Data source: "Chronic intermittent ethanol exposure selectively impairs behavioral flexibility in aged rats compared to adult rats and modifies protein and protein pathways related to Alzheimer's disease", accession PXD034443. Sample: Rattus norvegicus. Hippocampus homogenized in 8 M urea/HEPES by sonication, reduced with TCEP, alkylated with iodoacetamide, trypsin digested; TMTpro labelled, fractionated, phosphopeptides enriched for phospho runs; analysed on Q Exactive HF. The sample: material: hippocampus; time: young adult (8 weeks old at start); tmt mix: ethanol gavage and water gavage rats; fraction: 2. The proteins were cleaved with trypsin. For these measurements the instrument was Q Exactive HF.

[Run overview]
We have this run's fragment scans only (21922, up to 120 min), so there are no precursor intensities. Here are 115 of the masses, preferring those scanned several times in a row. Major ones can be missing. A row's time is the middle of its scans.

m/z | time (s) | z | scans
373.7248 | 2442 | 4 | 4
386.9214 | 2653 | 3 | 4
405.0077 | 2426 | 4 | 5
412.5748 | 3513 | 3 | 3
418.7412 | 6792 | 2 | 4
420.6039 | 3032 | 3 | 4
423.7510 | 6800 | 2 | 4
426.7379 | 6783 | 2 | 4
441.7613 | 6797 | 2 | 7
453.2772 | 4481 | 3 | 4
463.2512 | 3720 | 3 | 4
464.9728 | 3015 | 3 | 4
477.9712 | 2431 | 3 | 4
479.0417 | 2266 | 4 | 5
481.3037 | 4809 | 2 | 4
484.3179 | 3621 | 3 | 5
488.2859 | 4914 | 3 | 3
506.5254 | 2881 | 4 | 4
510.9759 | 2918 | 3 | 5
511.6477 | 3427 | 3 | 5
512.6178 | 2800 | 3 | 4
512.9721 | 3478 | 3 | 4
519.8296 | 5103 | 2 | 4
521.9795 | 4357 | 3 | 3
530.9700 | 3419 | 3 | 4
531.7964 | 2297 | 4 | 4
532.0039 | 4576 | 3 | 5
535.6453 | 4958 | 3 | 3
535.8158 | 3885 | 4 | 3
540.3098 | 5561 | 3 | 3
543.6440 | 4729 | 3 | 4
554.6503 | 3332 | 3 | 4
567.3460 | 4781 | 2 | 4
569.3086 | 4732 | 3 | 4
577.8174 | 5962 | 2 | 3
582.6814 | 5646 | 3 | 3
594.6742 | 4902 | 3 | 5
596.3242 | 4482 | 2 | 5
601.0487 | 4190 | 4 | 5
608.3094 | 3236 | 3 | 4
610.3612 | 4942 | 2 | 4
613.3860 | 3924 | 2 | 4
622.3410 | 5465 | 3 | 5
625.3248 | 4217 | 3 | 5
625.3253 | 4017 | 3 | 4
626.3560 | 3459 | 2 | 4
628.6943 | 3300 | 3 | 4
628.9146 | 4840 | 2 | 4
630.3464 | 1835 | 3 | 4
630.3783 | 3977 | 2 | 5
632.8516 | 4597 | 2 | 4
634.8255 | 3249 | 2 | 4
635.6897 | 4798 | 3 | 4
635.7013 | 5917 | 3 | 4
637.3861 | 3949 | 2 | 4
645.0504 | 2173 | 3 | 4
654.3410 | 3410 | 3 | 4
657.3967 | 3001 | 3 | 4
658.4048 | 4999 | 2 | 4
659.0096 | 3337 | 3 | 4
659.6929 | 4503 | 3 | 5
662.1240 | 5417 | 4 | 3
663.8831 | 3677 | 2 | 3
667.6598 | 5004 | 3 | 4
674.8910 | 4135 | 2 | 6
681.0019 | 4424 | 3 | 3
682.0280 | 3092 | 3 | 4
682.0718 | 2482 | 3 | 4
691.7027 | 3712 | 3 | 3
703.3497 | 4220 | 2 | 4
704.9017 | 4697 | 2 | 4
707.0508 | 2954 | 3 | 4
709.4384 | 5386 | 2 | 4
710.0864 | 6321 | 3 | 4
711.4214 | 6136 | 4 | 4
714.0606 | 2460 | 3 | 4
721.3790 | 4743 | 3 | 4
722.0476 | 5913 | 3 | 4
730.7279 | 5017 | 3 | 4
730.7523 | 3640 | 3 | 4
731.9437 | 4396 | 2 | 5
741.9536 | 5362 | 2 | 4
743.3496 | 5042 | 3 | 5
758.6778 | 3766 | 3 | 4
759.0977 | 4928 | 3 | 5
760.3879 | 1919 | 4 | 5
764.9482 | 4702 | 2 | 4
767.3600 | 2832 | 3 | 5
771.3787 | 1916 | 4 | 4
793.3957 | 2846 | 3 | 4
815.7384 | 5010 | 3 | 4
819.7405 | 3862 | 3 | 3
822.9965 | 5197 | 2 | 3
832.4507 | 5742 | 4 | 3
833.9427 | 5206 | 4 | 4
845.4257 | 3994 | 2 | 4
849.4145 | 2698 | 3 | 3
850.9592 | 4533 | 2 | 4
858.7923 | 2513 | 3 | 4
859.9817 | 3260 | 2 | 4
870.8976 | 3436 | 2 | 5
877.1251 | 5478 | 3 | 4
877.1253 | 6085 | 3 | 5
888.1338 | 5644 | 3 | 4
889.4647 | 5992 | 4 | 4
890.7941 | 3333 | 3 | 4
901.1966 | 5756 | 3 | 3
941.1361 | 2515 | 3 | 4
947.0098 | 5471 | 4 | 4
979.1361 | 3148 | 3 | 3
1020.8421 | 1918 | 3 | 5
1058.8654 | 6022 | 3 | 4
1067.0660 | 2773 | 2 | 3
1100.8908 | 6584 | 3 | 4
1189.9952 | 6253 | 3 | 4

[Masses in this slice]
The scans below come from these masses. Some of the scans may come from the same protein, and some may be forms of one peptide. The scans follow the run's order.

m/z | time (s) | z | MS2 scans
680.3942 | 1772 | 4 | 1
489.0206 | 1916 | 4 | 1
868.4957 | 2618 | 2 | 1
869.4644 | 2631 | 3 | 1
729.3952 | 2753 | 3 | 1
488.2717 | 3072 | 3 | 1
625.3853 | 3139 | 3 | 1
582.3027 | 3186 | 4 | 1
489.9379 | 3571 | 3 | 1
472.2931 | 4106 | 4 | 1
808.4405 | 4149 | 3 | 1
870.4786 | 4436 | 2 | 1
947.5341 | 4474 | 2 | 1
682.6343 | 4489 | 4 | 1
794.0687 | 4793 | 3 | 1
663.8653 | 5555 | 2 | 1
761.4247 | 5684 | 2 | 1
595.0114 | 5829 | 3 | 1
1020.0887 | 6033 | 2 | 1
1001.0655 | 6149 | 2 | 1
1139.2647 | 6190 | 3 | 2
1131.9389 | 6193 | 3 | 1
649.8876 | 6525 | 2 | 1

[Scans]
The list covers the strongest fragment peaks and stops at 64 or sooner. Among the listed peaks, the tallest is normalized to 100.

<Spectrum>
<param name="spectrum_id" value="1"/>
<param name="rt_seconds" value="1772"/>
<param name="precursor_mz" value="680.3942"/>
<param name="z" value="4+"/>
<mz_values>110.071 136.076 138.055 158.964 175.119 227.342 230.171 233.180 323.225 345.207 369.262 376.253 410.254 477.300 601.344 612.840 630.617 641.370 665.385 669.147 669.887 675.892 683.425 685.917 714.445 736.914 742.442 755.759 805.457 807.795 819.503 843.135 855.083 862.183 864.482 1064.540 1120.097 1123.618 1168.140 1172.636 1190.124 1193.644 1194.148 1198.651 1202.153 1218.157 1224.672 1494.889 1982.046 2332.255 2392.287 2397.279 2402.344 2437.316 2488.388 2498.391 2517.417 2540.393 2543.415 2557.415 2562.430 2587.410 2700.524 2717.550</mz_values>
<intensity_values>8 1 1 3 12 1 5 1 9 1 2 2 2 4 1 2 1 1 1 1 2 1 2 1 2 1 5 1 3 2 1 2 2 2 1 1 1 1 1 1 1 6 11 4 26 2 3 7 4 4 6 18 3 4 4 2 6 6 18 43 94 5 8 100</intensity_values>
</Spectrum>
Match: [TMTpro]-K[TMTpro]NEEDENK[TMTpro]PK[TMTpro]DR
Probability: 0.90
Competing matches: none in contention
Peak assignments: y1 175.119, b1++ 369.262, y4++ 410.254, b5++ 612.840, p-H2O++++ 675.892, y6++ 683.425, y8++ 805.457, y4 819.503, b5 1224.672, y7 1494.889, y11 1982.046

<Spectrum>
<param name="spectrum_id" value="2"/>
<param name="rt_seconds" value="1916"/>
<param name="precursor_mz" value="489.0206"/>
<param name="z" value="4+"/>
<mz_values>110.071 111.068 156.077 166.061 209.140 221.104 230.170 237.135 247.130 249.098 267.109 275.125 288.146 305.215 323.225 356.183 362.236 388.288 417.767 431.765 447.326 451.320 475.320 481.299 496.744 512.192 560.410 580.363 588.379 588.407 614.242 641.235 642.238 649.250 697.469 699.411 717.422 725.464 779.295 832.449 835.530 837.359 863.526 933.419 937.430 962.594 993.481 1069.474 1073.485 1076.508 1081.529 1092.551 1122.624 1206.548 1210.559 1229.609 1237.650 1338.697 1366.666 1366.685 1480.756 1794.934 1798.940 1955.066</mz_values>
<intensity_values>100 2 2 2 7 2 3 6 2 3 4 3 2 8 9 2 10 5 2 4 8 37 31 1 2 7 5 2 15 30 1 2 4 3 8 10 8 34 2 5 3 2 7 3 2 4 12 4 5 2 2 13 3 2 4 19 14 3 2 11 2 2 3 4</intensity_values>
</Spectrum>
Match: [TMTpro]-GIIHHVC[Carbamidomethyl]DEHK[TMTpro]
Probability: 0.99
Competing matches: none in contention
Peak assignments: imm(H) 110.071, internal-HV-CO 209.140, internal-HV 237.135, internal-HH-CO 247.130, internal-EH-H2O 249.098, internal-EH 267.109, internal-HH 275.125, whole tag 305.215, b1 362.236, b5++ 431.765, a2 447.326, y1 451.320, b2 475.320, b6++ 481.299, y5++ 496.744, internal-HVC[Carbamidomethyl]D 512.192, a3 560.410, y2 588.379, b3 588.407, a4 697.469, y3-H2O 699.411, y3 717.422, b4 725.464, y4 832.449

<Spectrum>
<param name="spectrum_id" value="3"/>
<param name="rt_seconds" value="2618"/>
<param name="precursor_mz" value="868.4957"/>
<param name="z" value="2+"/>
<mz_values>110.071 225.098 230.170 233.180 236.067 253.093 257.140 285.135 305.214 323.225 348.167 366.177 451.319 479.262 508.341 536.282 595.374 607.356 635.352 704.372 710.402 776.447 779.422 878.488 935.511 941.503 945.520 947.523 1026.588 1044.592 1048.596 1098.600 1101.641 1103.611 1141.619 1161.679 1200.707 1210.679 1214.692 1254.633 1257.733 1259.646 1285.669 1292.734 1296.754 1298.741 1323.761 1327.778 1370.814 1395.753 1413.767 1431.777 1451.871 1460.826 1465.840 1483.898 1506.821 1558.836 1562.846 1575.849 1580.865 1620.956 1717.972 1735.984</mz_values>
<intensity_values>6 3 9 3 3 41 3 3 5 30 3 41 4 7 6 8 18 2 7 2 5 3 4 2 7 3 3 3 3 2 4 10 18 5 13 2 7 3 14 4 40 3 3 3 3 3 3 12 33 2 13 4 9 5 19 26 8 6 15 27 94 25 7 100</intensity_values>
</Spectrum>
Match: [TMTpro]-DHLLGVSDSGK[TMTpro]
Probability: 0.90
Competing matches: none in contention
Peak assignments: imm(H) 110.071, whole tag 305.214, y1 451.319, y2 508.341, y3 595.374, y4 710.402, y5-H2O 779.422, y6-H2O 878.488, y7-H2O 935.511, b7 1026.588, y8-H2O 1048.596, b8 1141.619, y9-H2O 1161.679, b10 1285.669, y10-H2O 1298.741, p 1735.984

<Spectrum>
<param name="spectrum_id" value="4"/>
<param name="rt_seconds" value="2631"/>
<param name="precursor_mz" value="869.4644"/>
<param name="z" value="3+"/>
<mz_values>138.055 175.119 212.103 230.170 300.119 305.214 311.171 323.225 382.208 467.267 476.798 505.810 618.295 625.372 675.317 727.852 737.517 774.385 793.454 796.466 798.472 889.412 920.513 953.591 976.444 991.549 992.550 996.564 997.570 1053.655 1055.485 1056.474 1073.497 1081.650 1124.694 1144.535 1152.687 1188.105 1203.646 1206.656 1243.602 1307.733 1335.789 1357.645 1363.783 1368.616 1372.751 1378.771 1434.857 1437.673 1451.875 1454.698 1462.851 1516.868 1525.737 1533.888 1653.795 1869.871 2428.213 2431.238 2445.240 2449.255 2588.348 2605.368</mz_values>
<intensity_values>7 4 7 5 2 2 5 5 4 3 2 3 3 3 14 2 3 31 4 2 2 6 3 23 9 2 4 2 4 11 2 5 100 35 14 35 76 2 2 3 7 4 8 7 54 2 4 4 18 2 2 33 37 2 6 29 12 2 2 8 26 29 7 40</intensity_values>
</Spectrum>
Match: [TMTpro]-K[TMTpro]TDGAAPNVAPSDVGGGGGTNR
Probability: 0.99
Competing matches: none in contention
Peak assignments: y1 175.119, internal-PN 212.103, internal-PSD 300.119, whole tag 305.214, internal-PNV 311.171, internal-APNV 382.208, b4++ 505.810, y7 618.295, b7++ 625.372, y8 675.317, y16++ 727.852, b1 737.517, y9 774.385, y10 889.412, b3 953.591, y11 976.444, a5 1053.655, y12-H2O 1055.485, y12-NH3 1056.474, y12 1073.497, b5 1081.650, a6 1124.694, y13 1144.535, b6 1152.687, y14 1243.602, a8 1335.789, y15 1357.645, b8 1363.783, a9 1434.857, y16-NH3 1437.673, y16 1454.698, b9 1462.851, b10-NH3 1516.868, y17 1525.737, b10 1533.888, y19 1653.795, y21 1869.871

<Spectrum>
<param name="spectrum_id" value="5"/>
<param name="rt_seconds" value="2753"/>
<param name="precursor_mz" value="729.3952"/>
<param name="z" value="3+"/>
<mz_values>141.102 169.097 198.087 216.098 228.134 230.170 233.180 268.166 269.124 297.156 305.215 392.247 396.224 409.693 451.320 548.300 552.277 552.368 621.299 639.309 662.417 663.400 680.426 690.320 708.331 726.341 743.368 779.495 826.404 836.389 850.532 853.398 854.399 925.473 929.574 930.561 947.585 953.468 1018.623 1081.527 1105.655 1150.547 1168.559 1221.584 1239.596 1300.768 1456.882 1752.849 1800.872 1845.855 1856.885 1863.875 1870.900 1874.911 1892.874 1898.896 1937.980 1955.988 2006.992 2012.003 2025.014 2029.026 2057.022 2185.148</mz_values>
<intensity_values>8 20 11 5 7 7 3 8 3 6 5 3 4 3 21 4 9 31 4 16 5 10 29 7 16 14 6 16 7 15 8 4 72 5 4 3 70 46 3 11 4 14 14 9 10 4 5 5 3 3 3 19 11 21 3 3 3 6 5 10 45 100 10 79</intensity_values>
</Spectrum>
Match: none found

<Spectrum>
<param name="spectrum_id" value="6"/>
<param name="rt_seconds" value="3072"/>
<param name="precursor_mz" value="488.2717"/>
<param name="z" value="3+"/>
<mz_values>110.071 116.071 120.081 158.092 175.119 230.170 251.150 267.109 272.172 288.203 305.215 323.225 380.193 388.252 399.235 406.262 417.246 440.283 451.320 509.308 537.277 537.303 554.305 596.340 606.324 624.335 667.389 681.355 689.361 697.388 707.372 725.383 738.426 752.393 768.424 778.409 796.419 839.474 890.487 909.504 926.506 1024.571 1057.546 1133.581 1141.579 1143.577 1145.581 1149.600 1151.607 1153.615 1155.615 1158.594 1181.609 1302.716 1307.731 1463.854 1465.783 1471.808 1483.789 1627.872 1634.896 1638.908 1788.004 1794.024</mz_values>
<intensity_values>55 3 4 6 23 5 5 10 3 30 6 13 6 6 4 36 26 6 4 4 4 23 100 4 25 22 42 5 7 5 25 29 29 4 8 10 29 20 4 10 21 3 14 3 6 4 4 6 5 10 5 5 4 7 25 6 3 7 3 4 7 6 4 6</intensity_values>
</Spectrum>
Match: [TMTpro]-TMSTALHELR
Probability: 0.99
Competing matches: none in contention
Peak assignments: imm(H) 110.071, y1-NH3 158.092, y1 175.119, internal-LH 251.150, internal-HE 267.109, y2 288.203, whole tag 305.215, internal-LHE 380.193, y3-H2O 399.235, b1 406.262, y3 417.246, a2 509.308, y4-NH3 537.277, b2 537.303, y4 554.305, a3 596.340, b3-H2O 606.324, b3 624.335, y5 667.389, a4 697.388, b4-H2O 707.372, b4 725.383, y6 738.426, a5 768.424, b5-H2O 778.409, b5 796.419, y7 839.474, b6 909.504, y8 926.506, y9 1057.546

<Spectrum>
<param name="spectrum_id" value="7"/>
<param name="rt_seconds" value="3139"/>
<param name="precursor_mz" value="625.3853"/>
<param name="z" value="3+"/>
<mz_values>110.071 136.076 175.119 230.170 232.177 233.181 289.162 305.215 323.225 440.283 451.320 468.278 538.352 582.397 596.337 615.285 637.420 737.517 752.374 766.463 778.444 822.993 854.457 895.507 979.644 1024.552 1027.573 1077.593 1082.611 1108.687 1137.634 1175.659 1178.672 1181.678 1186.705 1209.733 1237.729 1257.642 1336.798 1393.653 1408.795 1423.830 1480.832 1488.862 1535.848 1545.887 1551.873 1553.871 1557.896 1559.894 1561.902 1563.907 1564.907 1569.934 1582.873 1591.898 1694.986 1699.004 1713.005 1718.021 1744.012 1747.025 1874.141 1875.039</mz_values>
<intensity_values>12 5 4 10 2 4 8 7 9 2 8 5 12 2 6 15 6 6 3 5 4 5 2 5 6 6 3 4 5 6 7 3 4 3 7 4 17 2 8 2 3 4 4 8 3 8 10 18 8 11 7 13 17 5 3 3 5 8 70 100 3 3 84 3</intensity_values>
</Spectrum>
Match: [TMTpro]-K[TMTpro]LEEEVSK[TMTpro]
Probability: 0.99
Competing matches: none in contention
Peak assignments: whole tag 305.215, y1 451.320, y2 538.352, y3 637.420, b1 737.517, y4 766.463, y5 895.507, b3 979.644, y6 1024.552, b4 1108.687, y7 1137.634, a5 1209.733, b5 1237.729, b6 1336.798, b7 1423.830, p 1874.141

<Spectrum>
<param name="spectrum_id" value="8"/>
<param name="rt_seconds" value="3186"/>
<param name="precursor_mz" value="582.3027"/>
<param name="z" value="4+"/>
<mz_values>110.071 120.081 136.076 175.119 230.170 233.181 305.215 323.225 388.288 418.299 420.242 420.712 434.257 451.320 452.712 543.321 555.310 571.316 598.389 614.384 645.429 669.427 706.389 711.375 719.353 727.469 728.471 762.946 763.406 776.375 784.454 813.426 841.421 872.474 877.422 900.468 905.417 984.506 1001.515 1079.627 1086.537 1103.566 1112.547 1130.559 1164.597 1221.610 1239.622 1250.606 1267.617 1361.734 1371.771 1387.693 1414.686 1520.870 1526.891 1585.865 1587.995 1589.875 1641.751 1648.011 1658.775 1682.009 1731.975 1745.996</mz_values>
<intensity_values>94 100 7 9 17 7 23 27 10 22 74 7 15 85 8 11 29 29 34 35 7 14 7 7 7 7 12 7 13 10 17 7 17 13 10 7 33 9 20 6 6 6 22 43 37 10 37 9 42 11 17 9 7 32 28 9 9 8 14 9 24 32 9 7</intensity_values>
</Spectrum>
Match: [TMTpro]-LC[Carbamidomethyl]QGHTEHFQDAFK[TMTpro]
Probability: 0.99
Competing matches: none in contention
Peak assignments: imm(H) 110.071, imm(F) 120.081, whole tag 305.215, b1 418.299, y1 451.320, y2 598.389, y3 669.427, b3 706.389, b4 763.406, y4 784.454, a5 872.474, b5 900.468, b6 1001.515, b7-H2O 1112.547, b7 1130.559, a8 1239.622, b8 1267.617, b9 1414.686

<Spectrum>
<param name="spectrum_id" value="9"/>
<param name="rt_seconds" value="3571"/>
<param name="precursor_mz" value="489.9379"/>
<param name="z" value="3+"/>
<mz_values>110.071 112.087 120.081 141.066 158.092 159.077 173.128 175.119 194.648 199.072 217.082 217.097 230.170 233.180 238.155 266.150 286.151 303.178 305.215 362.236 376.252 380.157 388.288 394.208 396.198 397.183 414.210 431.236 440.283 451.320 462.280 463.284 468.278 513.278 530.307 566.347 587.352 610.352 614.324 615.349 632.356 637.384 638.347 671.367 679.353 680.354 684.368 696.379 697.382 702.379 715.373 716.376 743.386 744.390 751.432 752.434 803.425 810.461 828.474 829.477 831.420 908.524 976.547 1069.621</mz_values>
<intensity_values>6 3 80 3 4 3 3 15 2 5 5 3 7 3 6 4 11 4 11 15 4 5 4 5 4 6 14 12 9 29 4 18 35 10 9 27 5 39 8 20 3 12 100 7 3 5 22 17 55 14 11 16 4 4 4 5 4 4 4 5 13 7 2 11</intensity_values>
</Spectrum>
Match: [TMTpro]-YFSEADK[TMTpro]
Probability: 0.99
Competing matches: none in contention
Peak assignments: imm(F) 120.081, whole tag 305.215, a1 440.283, y1 451.320, b1 468.278, y2 566.347, a2 587.352, b2 615.349, y3 637.384, b3-H2O 684.368, b3 702.379, a4 803.425, b4 831.420

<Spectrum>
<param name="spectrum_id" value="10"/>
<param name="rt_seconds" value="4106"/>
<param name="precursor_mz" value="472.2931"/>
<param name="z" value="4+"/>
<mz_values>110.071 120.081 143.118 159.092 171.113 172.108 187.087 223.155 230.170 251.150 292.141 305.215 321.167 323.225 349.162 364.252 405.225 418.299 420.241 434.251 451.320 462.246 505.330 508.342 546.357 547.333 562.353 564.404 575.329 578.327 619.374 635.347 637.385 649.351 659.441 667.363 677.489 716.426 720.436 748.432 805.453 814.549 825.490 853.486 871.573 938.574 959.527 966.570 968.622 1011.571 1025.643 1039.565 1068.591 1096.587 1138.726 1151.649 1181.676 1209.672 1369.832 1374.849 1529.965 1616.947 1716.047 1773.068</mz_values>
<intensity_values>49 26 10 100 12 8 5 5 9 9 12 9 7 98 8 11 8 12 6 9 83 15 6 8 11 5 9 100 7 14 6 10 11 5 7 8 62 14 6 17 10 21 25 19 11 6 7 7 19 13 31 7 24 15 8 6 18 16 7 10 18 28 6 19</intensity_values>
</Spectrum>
Match: [TMTpro]-LGWSIGPGHLIK[TMTpro]
Probability: 0.98
Competing matches: none in contention
Peak assignments: imm(H) 110.071, internal-IG-CO 143.118, imm(W) 159.092, internal-IG 171.113, internal-HL-CO 223.155, internal-HL 251.150, internal-PGH 292.141, whole tag 305.215, internal-GPGH 349.162, internal-PGHL 405.225, b1 418.299, y1 451.320, y2 564.404, y3 677.489, a4 720.436, b4 748.432, y4 814.549, y5 871.573, y6 968.622, y7 1025.643, y8 1138.726, a9 1181.676, b9 1209.672

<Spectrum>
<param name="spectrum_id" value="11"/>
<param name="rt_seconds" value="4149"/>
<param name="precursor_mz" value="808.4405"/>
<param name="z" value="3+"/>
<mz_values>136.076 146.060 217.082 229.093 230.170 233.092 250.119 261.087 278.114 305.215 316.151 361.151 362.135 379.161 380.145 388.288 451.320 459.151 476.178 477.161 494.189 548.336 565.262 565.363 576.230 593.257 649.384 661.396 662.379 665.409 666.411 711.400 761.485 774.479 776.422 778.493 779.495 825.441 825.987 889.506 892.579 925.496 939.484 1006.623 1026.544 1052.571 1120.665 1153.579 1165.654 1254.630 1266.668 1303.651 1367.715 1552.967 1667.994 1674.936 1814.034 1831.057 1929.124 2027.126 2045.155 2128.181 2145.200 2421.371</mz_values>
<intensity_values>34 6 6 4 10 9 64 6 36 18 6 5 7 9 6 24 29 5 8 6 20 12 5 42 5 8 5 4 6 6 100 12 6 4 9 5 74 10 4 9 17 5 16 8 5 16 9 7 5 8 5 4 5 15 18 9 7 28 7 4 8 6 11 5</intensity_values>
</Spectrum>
Match: NYTDVYDK[TMTpro]NNLLTNK[TMTpro]
Probability: 0.99
Competing matches: none in contention
Peak assignments: imm(Y) 136.076, internal-TD 217.082, internal-NN 229.093, a2 250.119, b2-NH3 261.087, b2 278.114, whole tag 305.215, internal-TDV 316.151, b3-H2O 361.151, b3-NH3 362.135, b3 379.161, internal-YTD 380.145, y1 451.320, b4-H2O 476.178, b4-NH3 477.161, b4 494.189, y2-NH3 548.336, a5 565.262, y2 565.363, b5-NH3 576.230, b5 593.257, y3-NH3 649.384, internal-K[TMTpro]NN 661.396, internal-DK[TMTpro]N 662.379, y3 666.411, internal-YDK[TMTpro] 711.400, y4-H2O 761.485, internal-K[TMTpro]NNL 774.479, internal-DK[TMTpro]NN 776.422, y4 779.495, internal-YDK[TMTpro]N 825.441, y9-NH3++ 825.987, y5 892.579, y6 1006.623, y7 1120.665, b8 1303.651, y8 1552.967, y9 1667.994, y10-NH3 1814.034, y10 1831.057, y12-H2O 2027.126, y12 2045.155, y13-H2O 2128.181

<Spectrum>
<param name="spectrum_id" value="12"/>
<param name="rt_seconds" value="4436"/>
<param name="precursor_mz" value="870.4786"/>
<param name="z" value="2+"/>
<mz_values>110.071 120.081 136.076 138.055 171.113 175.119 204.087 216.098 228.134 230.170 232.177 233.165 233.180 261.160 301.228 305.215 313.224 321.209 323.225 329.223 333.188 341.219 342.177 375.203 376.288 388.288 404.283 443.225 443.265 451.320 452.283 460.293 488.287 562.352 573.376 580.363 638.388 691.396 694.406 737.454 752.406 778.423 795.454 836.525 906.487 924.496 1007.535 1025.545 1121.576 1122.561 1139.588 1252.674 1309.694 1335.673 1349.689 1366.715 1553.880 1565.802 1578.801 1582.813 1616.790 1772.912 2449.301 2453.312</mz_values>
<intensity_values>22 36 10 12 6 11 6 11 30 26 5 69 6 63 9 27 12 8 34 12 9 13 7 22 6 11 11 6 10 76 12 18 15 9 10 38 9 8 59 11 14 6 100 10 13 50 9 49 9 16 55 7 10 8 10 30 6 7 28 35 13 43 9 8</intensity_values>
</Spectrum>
Match: LFIGGLNTETNEK[TMTpro]
Probability: 0.99
Competing matches: none in contention
Peak assignments: imm(F) 120.081, internal-IG 171.113, internal-NT 216.098, internal-LN 228.134, a2 233.165, b2 261.160, whole tag 305.215, internal-IGGL 341.219, internal-GGLN 342.177, internal-FIGG 375.203, y1 451.320, a5 460.293, b5 488.287, y2-H2O 562.352, y2 580.363, y3 694.406, y4-NH3 778.423, y4 795.454, y5-H2O 906.487, y5 924.496, y6-H2O 1007.535, y6 1025.545, y7-H2O 1121.576, y7-NH3 1122.561, y7 1139.588, y8 1252.674, y9 1309.694, y10-NH3 1349.689, y10 1366.715

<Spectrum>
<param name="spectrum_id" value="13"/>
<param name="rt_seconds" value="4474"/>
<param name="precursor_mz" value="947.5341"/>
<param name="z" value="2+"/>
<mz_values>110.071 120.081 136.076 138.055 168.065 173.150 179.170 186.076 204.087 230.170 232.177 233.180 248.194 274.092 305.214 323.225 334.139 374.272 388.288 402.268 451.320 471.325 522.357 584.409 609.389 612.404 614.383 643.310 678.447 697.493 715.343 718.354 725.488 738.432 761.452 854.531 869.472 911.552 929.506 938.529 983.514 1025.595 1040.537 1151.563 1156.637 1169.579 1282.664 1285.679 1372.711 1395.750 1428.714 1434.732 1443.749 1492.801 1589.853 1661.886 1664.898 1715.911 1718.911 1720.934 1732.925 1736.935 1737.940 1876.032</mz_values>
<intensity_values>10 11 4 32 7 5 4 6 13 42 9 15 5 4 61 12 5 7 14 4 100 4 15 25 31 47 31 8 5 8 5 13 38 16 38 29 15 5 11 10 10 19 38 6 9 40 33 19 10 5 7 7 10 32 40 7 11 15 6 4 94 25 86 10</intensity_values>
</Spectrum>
Match: [TMTpro]-PPIIEGNMESAK[TMTpro]
Probability: 0.99
Competing matches: none in contention
Peak assignments: whole tag 305.214, a1 374.272, b1 402.268, y1 451.320, a2 471.325, y2 522.357, a3 584.409, y3 609.389, b3 612.404, a4 697.493, b4 725.488, y4 738.432, b5 854.531, y5 869.472, b6 911.552, p-H2O++ 938.529, y6 983.514, b7 1025.595, y7 1040.537, y8-H2O 1151.563, b8 1156.637, y8 1169.579, y9 1282.664, b9 1285.679, b10 1372.711, y10 1395.750, b11 1443.749, y11 1492.801

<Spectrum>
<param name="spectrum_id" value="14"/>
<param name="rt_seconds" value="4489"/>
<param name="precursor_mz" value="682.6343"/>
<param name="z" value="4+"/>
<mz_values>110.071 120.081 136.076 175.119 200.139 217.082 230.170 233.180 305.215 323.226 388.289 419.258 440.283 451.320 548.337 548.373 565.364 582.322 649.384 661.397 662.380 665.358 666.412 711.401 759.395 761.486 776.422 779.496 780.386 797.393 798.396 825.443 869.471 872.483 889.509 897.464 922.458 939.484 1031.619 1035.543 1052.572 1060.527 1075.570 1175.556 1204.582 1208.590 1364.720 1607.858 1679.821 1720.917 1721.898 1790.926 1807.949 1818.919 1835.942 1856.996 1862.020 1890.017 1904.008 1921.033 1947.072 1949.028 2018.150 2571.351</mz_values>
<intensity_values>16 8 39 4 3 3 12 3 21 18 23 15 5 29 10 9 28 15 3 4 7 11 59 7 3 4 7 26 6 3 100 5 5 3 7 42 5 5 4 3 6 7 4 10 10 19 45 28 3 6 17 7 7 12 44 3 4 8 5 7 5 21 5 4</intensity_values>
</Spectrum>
Compared with scan 11, this peptide measures about 304.21 Da heavier. Recurring here: scan 11's y1, y2, y3 and y4. Moved by the same mass: that scan's b2 to 582.322, b4 to 798.396, b5 to 897.464, b8 to 1607.858.
Match: [TMTpro]-NYTDVYDK[TMTpro]NNLLTNK[TMTpro]
Probability: 0.99
Competing matches: none in contention
Peak assignments: imm(Y) 136.076, internal-TD 217.082, whole tag 305.215, b1 419.258, y1 451.320, y2-NH3 548.337, y2 565.364, b2 582.322, y3-NH3 649.384, internal-K[TMTpro]NN 661.397, internal-DK[TMTpro]N 662.380, b3-H2O 665.358, y3 666.412, internal-YDK[TMTpro] 711.401, y4-H2O 761.486, internal-DK[TMTpro]NN 776.422, y4 779.496, b4-H2O 780.386, b4 798.396, internal-YDK[TMTpro]N 825.443, a5 869.471, b5 897.464, b6 1060.527, b7 1175.556, b8 1607.858, b9 1721.898, a10 1807.949, b10-NH3 1818.919, b10 1835.942, a11 1921.033, b11 1949.028

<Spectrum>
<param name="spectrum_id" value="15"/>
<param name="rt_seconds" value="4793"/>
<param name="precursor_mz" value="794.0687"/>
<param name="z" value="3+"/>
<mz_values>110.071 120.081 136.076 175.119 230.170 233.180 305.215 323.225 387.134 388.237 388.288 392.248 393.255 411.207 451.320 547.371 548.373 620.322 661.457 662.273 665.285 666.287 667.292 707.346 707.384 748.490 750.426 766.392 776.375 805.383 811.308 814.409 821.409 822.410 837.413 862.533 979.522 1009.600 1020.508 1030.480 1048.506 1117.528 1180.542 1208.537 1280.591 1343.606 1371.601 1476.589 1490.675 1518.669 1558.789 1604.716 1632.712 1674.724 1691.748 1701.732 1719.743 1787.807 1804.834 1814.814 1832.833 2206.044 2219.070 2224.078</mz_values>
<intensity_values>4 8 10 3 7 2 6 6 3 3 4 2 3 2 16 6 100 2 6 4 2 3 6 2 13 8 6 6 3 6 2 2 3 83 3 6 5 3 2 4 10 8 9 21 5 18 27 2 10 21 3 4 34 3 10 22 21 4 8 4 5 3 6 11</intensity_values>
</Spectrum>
Match: [TMTpro]-RMDDPEC[Carbamidomethyl]YFNSLPK[TMTpro]
Probability: 0.99
Competing matches: none in contention
Peak assignments: imm(F) 120.081, imm(Y) 136.076, whole tag 305.215, internal-PEC[Carbamidomethyl] 387.134, y1 451.320, y2 548.373, y3 661.457, b3 707.384, y4 748.490, b4-NH3 805.383, internal-PEC[Carbamidomethyl]YFN 811.308, b4 822.410, y11++ 837.413, y5 862.533, y6 1009.600, a6 1020.508, b6 1048.506, a7 1180.542, b7 1208.537, a8 1343.606, b8 1371.601, a9 1490.675, b9 1518.669, y10 1558.789, a10 1604.716, b10 1632.712, a11 1691.748, b11-H2O 1701.732, b11 1719.743, a12 1804.834, b12-H2O 1814.814, b12 1832.833

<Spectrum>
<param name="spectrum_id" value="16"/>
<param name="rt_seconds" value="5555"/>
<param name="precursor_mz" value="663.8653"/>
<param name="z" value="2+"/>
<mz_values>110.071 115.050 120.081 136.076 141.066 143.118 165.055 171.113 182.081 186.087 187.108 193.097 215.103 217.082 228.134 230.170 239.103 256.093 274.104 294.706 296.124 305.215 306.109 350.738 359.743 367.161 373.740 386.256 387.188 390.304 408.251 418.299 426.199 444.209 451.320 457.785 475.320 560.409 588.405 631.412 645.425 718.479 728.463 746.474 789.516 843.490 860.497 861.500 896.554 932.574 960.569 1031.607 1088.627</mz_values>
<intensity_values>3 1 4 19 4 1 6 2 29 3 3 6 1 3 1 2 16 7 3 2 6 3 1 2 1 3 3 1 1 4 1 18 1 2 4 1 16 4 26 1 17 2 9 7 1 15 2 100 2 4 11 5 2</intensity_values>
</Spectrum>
Match: [TMTpro]-IGLGTDVAGGY
Probability: 0.99
Competing matches: none in contention
Peak assignments: internal-GG 115.050, imm(Y) 136.076, internal-GL-CO 143.118, internal-GL 171.113, y1 182.081, internal-AGG 186.087, internal-DV-CO 187.108, internal-DV 215.103, internal-TD 217.082, internal-GLG 228.134, y2 239.103, internal-GTD-H2O 256.093, internal-GTD 274.104, y3 296.124, whole tag 305.215, y4 367.161, internal-LGTD 387.188, a1 390.304, b1 418.299, b2 475.320, a3 560.409, b3 588.405, b4 645.425, a5 718.479, b5-H2O 728.463, b5 746.474, b6-H2O 843.490, b6 861.500, a7 932.574, b7 960.569, b8 1031.607, b9 1088.627

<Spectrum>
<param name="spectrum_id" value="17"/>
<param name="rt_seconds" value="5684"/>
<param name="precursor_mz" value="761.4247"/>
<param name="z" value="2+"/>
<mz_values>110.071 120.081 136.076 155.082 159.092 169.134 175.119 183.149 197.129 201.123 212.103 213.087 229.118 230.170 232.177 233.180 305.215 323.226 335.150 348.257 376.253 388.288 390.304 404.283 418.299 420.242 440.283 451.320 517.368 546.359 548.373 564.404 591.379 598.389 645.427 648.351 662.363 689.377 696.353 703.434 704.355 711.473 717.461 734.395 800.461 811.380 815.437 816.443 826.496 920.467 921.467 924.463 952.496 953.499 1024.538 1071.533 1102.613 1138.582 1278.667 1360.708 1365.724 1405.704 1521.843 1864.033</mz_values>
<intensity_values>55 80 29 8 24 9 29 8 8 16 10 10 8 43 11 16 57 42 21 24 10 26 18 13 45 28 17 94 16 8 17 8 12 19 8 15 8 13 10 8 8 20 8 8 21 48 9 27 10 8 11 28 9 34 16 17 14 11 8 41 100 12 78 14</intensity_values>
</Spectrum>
Match: [TMTpro]-DFEDLFK[TMTpro]
Probability: 0.99
Competing matches: none in contention
Peak assignments: imm(F) 120.081, whole tag 305.215, b1 420.242, y1 451.320, y2 598.389, b3 696.353, y3 711.473, b4 811.380, y4 826.496, b5 924.463, b6 1071.533, y6 1102.613, p 1521.843

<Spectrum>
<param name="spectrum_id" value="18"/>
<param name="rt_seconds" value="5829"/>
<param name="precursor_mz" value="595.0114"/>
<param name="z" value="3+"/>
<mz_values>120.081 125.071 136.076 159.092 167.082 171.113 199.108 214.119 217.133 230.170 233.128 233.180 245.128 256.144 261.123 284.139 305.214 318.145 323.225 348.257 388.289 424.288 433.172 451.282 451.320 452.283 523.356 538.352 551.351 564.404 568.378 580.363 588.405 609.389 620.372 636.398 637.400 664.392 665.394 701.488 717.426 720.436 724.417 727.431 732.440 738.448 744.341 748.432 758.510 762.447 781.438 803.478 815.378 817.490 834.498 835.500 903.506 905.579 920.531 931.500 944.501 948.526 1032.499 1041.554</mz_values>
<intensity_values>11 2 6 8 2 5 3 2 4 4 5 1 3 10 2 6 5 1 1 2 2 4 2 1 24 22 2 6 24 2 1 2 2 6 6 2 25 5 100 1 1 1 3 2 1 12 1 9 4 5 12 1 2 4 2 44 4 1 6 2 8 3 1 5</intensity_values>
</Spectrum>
Match: [TMTpro]-FVNPWPTWK[TMTpro]
Probability: 0.99
Competing matches: none in contention
Peak assignments: imm(F) 120.081, imm(W) 159.092, internal-PT-CO 171.113, internal-PT 199.108, internal-VN 214.119, internal-PW-CO 256.144, internal-PW 284.139, whole tag 305.214, a1 424.288, y1 451.320, b1 452.283, a2 523.356, b2 551.351, y2-NH3 620.372, y2 637.400, b3 665.394, y3-H2O 720.436, y3 738.448, b4 762.447, y4-H2O 817.490, y4 835.500, a5 920.531, b5-NH3 931.500, b5 948.526

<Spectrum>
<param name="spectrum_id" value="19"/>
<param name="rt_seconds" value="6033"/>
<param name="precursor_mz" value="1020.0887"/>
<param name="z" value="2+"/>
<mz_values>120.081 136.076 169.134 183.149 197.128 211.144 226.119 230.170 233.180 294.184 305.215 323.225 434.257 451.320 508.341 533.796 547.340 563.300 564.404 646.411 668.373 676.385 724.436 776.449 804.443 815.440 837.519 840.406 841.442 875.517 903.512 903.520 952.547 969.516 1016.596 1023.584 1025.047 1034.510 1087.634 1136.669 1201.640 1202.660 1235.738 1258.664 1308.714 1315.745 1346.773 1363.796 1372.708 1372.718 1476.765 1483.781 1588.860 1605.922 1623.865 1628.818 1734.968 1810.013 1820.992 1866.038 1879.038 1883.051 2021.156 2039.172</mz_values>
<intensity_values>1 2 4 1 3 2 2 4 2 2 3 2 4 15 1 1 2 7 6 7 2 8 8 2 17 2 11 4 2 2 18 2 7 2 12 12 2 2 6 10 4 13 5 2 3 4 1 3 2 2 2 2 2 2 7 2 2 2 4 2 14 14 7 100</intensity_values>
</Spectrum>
Match: [TMTpro]-EELQVIADLC[Carbamidomethyl]IK[TMTpro]
Probability: 0.99
Competing matches: none in contention
Peak assignments: whole tag 305.215, b1 434.257, y1 451.320, b2 563.300, y2 564.404, b3 676.385, y3 724.436, a4 776.449, b4 804.443, y4 837.519, a5 875.517, b5 903.512, y5 952.547, b6 1016.596, y6 1023.584, b7 1087.634, y7 1136.669, b8 1202.660, y8 1235.738, b9 1315.745, y9-NH3 1346.773, y9 1363.796, b11 1588.860, y11 1605.922, p 2039.172

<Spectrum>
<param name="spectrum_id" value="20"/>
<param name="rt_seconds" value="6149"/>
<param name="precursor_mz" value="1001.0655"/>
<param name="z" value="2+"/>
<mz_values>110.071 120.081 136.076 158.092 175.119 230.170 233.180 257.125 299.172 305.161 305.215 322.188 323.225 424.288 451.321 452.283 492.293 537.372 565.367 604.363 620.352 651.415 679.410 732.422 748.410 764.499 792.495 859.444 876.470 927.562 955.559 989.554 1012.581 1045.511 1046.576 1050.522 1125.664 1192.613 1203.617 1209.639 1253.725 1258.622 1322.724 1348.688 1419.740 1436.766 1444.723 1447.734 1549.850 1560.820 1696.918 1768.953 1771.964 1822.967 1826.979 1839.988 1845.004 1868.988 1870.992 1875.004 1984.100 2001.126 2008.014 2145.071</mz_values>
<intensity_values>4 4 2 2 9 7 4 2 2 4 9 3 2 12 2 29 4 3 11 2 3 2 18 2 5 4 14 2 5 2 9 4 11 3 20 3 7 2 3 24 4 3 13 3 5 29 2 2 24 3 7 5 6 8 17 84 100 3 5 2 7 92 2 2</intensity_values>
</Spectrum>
Match: [TMTpro]-FINLYGLQQQGIFR
Probability: 0.99
Competing matches: none in contention
Peak assignments: imm(F) 120.081, imm(Y) 136.076, y1-NH3 158.092, y1 175.119, internal-QQ 257.125, internal-GLQ 299.172, y2-NH3 305.161, whole tag 305.215, y2 322.188, a1 424.288, b1 452.283, y4 492.293, a2 537.372, b2 565.367, y5 620.352, a3 651.415, b3 679.410, y6 748.410, a4 764.499, b4 792.495, y7-NH3 859.444, y7 876.470, a5 927.562, b5 955.559, y8 989.554, b6 1012.581, y9 1046.576, b7 1125.664, y10-NH3 1192.613, y10 1209.639, b8 1253.725, y11 1322.724, y12-NH3 1419.740, y12 1436.766, y13 1549.850, p 2001.126

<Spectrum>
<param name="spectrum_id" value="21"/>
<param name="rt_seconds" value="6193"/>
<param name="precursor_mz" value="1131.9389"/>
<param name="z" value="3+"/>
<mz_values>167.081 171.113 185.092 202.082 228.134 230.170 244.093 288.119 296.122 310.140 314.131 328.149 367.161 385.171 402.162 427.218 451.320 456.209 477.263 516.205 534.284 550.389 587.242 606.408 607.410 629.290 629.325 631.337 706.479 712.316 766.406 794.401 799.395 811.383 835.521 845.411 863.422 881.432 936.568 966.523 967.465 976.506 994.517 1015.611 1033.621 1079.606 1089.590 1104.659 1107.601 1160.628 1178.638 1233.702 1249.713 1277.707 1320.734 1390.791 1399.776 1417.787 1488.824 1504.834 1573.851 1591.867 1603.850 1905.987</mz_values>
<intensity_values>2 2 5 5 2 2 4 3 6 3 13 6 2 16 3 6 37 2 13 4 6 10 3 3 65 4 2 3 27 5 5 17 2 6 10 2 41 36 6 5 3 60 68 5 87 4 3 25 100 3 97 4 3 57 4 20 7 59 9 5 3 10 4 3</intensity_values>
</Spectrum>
Match: [TMTpro]-GDGPYSLIAVINSAQDAPSEAPTEVGVK[TMTpro]
Probability: 0.99
Competing matches: none in contention
Peak assignments: internal-PS-H2O 167.081, internal-AV 171.113, internal-PS 185.092, internal-NS 202.082, internal-IN 228.134, internal-QD 244.093, internal-SEA 288.119, internal-PTE-H2O 310.140, internal-PTE 328.149, internal-APSE 385.171, internal-SAQD 402.162, internal-PTEV 427.218, y1 451.320, b2 477.263, b3 534.284, y2 550.389, y3 607.410, b4 631.337, y4 706.479, a5 766.406, b5 794.401, y5 835.521, b6-H2O 863.422, b6 881.432, y6 936.568, a7 966.523, b7-H2O 976.506, b7 994.517, y7-H2O 1015.611, y7 1033.621, a8 1079.606, b8-H2O 1089.590, y8 1104.659, b8 1107.601, b9-H2O 1160.628, b9 1178.638, y9 1233.702, a10 1249.713, b10 1277.707, y10 1320.734, b11 1390.791, y11-H2O 1399.776, y11 1417.787, y12 1488.824, b12 1504.834, b13-H2O 1573.851, b13 1591.867, y13 1603.850, b16 1905.987

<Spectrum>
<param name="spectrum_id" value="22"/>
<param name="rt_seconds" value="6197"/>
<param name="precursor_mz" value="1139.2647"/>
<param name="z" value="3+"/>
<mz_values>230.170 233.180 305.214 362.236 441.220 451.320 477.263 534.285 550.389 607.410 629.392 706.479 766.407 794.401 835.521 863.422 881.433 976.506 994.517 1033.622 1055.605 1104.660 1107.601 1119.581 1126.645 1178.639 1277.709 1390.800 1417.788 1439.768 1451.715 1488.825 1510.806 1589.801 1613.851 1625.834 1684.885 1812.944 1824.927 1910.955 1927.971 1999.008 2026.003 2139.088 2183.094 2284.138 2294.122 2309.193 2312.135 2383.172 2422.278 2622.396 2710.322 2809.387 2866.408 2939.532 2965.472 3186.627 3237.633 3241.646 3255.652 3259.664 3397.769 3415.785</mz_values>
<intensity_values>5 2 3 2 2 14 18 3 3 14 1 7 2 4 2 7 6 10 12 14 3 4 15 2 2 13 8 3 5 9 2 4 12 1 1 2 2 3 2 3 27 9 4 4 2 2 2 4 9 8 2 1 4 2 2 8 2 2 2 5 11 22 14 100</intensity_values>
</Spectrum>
Against scan 21, the neutral mass is about 21.98 Da heavier. The peaks in common include that scan's y2, y3, y4, y5, y7, y8, y11 and y12. Moved by the same mass: scan 21's b16 to 1927.971, y13 to 1625.834.
Match: [TMTpro]-GDGPYSLIAVINSAQDAPSEAPTEVGVK[TMTpro], carrying a sodium ion in place of a proton (+21.982 Da) at an undetermined site
Probability: 0.90
Competing matches: none in contention
Peak assignments: whole tag 305.214, b1 362.236, y1 451.320, b2 477.263, b3 534.285, y2 550.389, y3 607.410, y4 706.479, a5 766.407, b5 794.401, y5 835.521, b6-H2O 863.422, b6 881.433, b7-H2O 976.506, b7 994.517, y7 1033.622, y8 1104.660, b8 1107.601, y19++ 1119.581, b9 1178.639, b10 1277.709, b11 1390.800, y11 1417.788, y12 1488.825, y13 1625.834, y15 1824.927, b16-NH3 1910.955, b16 1927.971, b17 1999.008, y17 2026.003, y18 2139.088, b19 2183.094, a20 2284.138, b20-H2O 2294.122, y20 2309.193, b20 2312.135, b21 2383.172, y21 2422.278, y23 2622.396, b24 2710.322, b25 2809.387, b26 2866.408, y26 2939.532, b27 2965.472, p 3415.785

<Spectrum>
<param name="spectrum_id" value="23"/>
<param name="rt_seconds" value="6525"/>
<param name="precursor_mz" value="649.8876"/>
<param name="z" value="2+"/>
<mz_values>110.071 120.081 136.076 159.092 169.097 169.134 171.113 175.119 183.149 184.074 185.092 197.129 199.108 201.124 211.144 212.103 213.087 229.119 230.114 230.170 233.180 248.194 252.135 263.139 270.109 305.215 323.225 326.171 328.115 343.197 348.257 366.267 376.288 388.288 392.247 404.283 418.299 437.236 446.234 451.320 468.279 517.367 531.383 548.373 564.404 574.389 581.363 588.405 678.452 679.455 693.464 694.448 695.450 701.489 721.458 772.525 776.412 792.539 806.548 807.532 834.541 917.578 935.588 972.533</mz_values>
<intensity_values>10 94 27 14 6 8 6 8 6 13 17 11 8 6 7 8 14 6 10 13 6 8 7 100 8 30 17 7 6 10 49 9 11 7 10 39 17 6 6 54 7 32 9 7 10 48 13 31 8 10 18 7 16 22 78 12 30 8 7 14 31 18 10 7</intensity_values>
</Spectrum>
Match: [TMTpro]-VLGFLTTPF
Probability: 0.99
Competing matches: none in contention
Peak assignments: imm(F) 120.081, y2 263.139, whole tag 305.215, a1 376.288, b1 404.283, b2 517.367, b3 574.389, a4 693.464, b4 721.458, a5 806.548, b5 834.541, b6-H2O 917.578, b6 935.588

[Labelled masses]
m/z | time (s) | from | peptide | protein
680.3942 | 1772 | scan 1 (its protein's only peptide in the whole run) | [TMTpro]-K[TMTpro]NEEDENK[TMTpro]PK[TMTpro]DR | SBF1/SBF2 domain-containing protein (A6IZL7) (rests on one peptide)
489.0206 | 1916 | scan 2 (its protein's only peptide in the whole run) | [TMTpro]-GIIHHVC[Carbamidomethyl]DEHK[TMTpro] | Deptor (rests on one peptide)
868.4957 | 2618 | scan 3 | [TMTpro]-DHLLGVSDSGK[TMTpro] | Gda
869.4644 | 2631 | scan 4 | [TMTpro]-K[TMTpro]TDGAAPNVAPSDVGGGGGTNR | Cntn1
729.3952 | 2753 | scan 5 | unknown | -
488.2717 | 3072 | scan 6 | [TMTpro]-TMSTALHELR | Srgap3
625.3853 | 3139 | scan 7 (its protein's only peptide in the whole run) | [TMTpro]-K[TMTpro]LEEEVSK[TMTpro] | Rb1cc1 (rests on one peptide)
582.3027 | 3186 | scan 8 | [TMTpro]-LC[Carbamidomethyl]QGHTEHFQDAFK[TMTpro] | Slc7a6
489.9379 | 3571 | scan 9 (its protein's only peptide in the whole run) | [TMTpro]-YFSEADK[TMTpro] | Impdh2 (rests on one peptide)
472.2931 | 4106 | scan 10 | [TMTpro]-LGWSIGPGHLIK[TMTpro] | Kyat3
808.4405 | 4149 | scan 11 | NYTDVYDK[TMTpro]NNLLTNK[TMTpro] | Gda
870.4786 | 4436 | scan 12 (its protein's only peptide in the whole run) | LFIGGLNTETNEK[TMTpro] | Rbmxl1 (or a close relative) (rests on one peptide)
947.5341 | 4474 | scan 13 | [TMTpro]-PPIIEGNMESAK[TMTpro] | Cntn1
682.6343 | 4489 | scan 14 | [TMTpro]-NYTDVYDK[TMTpro]NNLLTNK[TMTpro] | Gda
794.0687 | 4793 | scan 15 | [TMTpro]-RMDDPEC[Carbamidomethyl]YFNSLPK[TMTpro] | Kyat3
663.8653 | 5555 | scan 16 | [TMTpro]-IGLGTDVAGGY | Gda
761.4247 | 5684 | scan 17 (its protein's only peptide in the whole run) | [TMTpro]-DFEDLFK[TMTpro] | Dmd (rests on one peptide)
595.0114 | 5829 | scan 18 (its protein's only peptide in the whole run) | [TMTpro]-FVNPWPTWK[TMTpro] | Napepld (rests on one peptide)
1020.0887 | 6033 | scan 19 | [TMTpro]-EELQVIADLC[Carbamidomethyl]IK[TMTpro] | Kyat3
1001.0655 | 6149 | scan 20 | [TMTpro]-FINLYGLQQQGIFR | Srgap3
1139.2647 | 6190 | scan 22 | [TMTpro]-GDGPYSLIAVINSAQDAPSEAPTEVGVK[TMTpro], carrying a sodium ion in place of a proton (+21.982 Da) at an undetermined site | Cntn1
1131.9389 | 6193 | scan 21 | [TMTpro]-GDGPYSLIAVINSAQDAPSEAPTEVGVK[TMTpro] | Cntn1
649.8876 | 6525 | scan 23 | [TMTpro]-VLGFLTTPF | Endod1

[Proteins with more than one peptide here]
- Scans 3, 11, 14 and 16: 3 peptides of Guanine deaminase (Gda, Q9WTT6). These scans cover residues 31-41, 260-274 and 325-335 of its 454 residues.
- Scans 4, 13, 21 and 22: 3 peptides of Contactin-1 (Cntn1, Q63198). These scans cover residues 658-669, 702-723 and 793-820 of its 1021 residues.
- Scans 6 and 20: 2 peptides of SLIT-ROBO Rho GTPase activating protein 3 (Srgap3, A0A8I6GHT9). These scans cover residues 534-547 and 972-981 of its 1104 residues.
- Scans 10, 15 and 19: 3 peptides of Kynurenine--oxoglutarate transaminase 3 (Kyat3, Q58FK9). These scans cover residues 227-238, 289-300 and 331-344 of its 454 residues.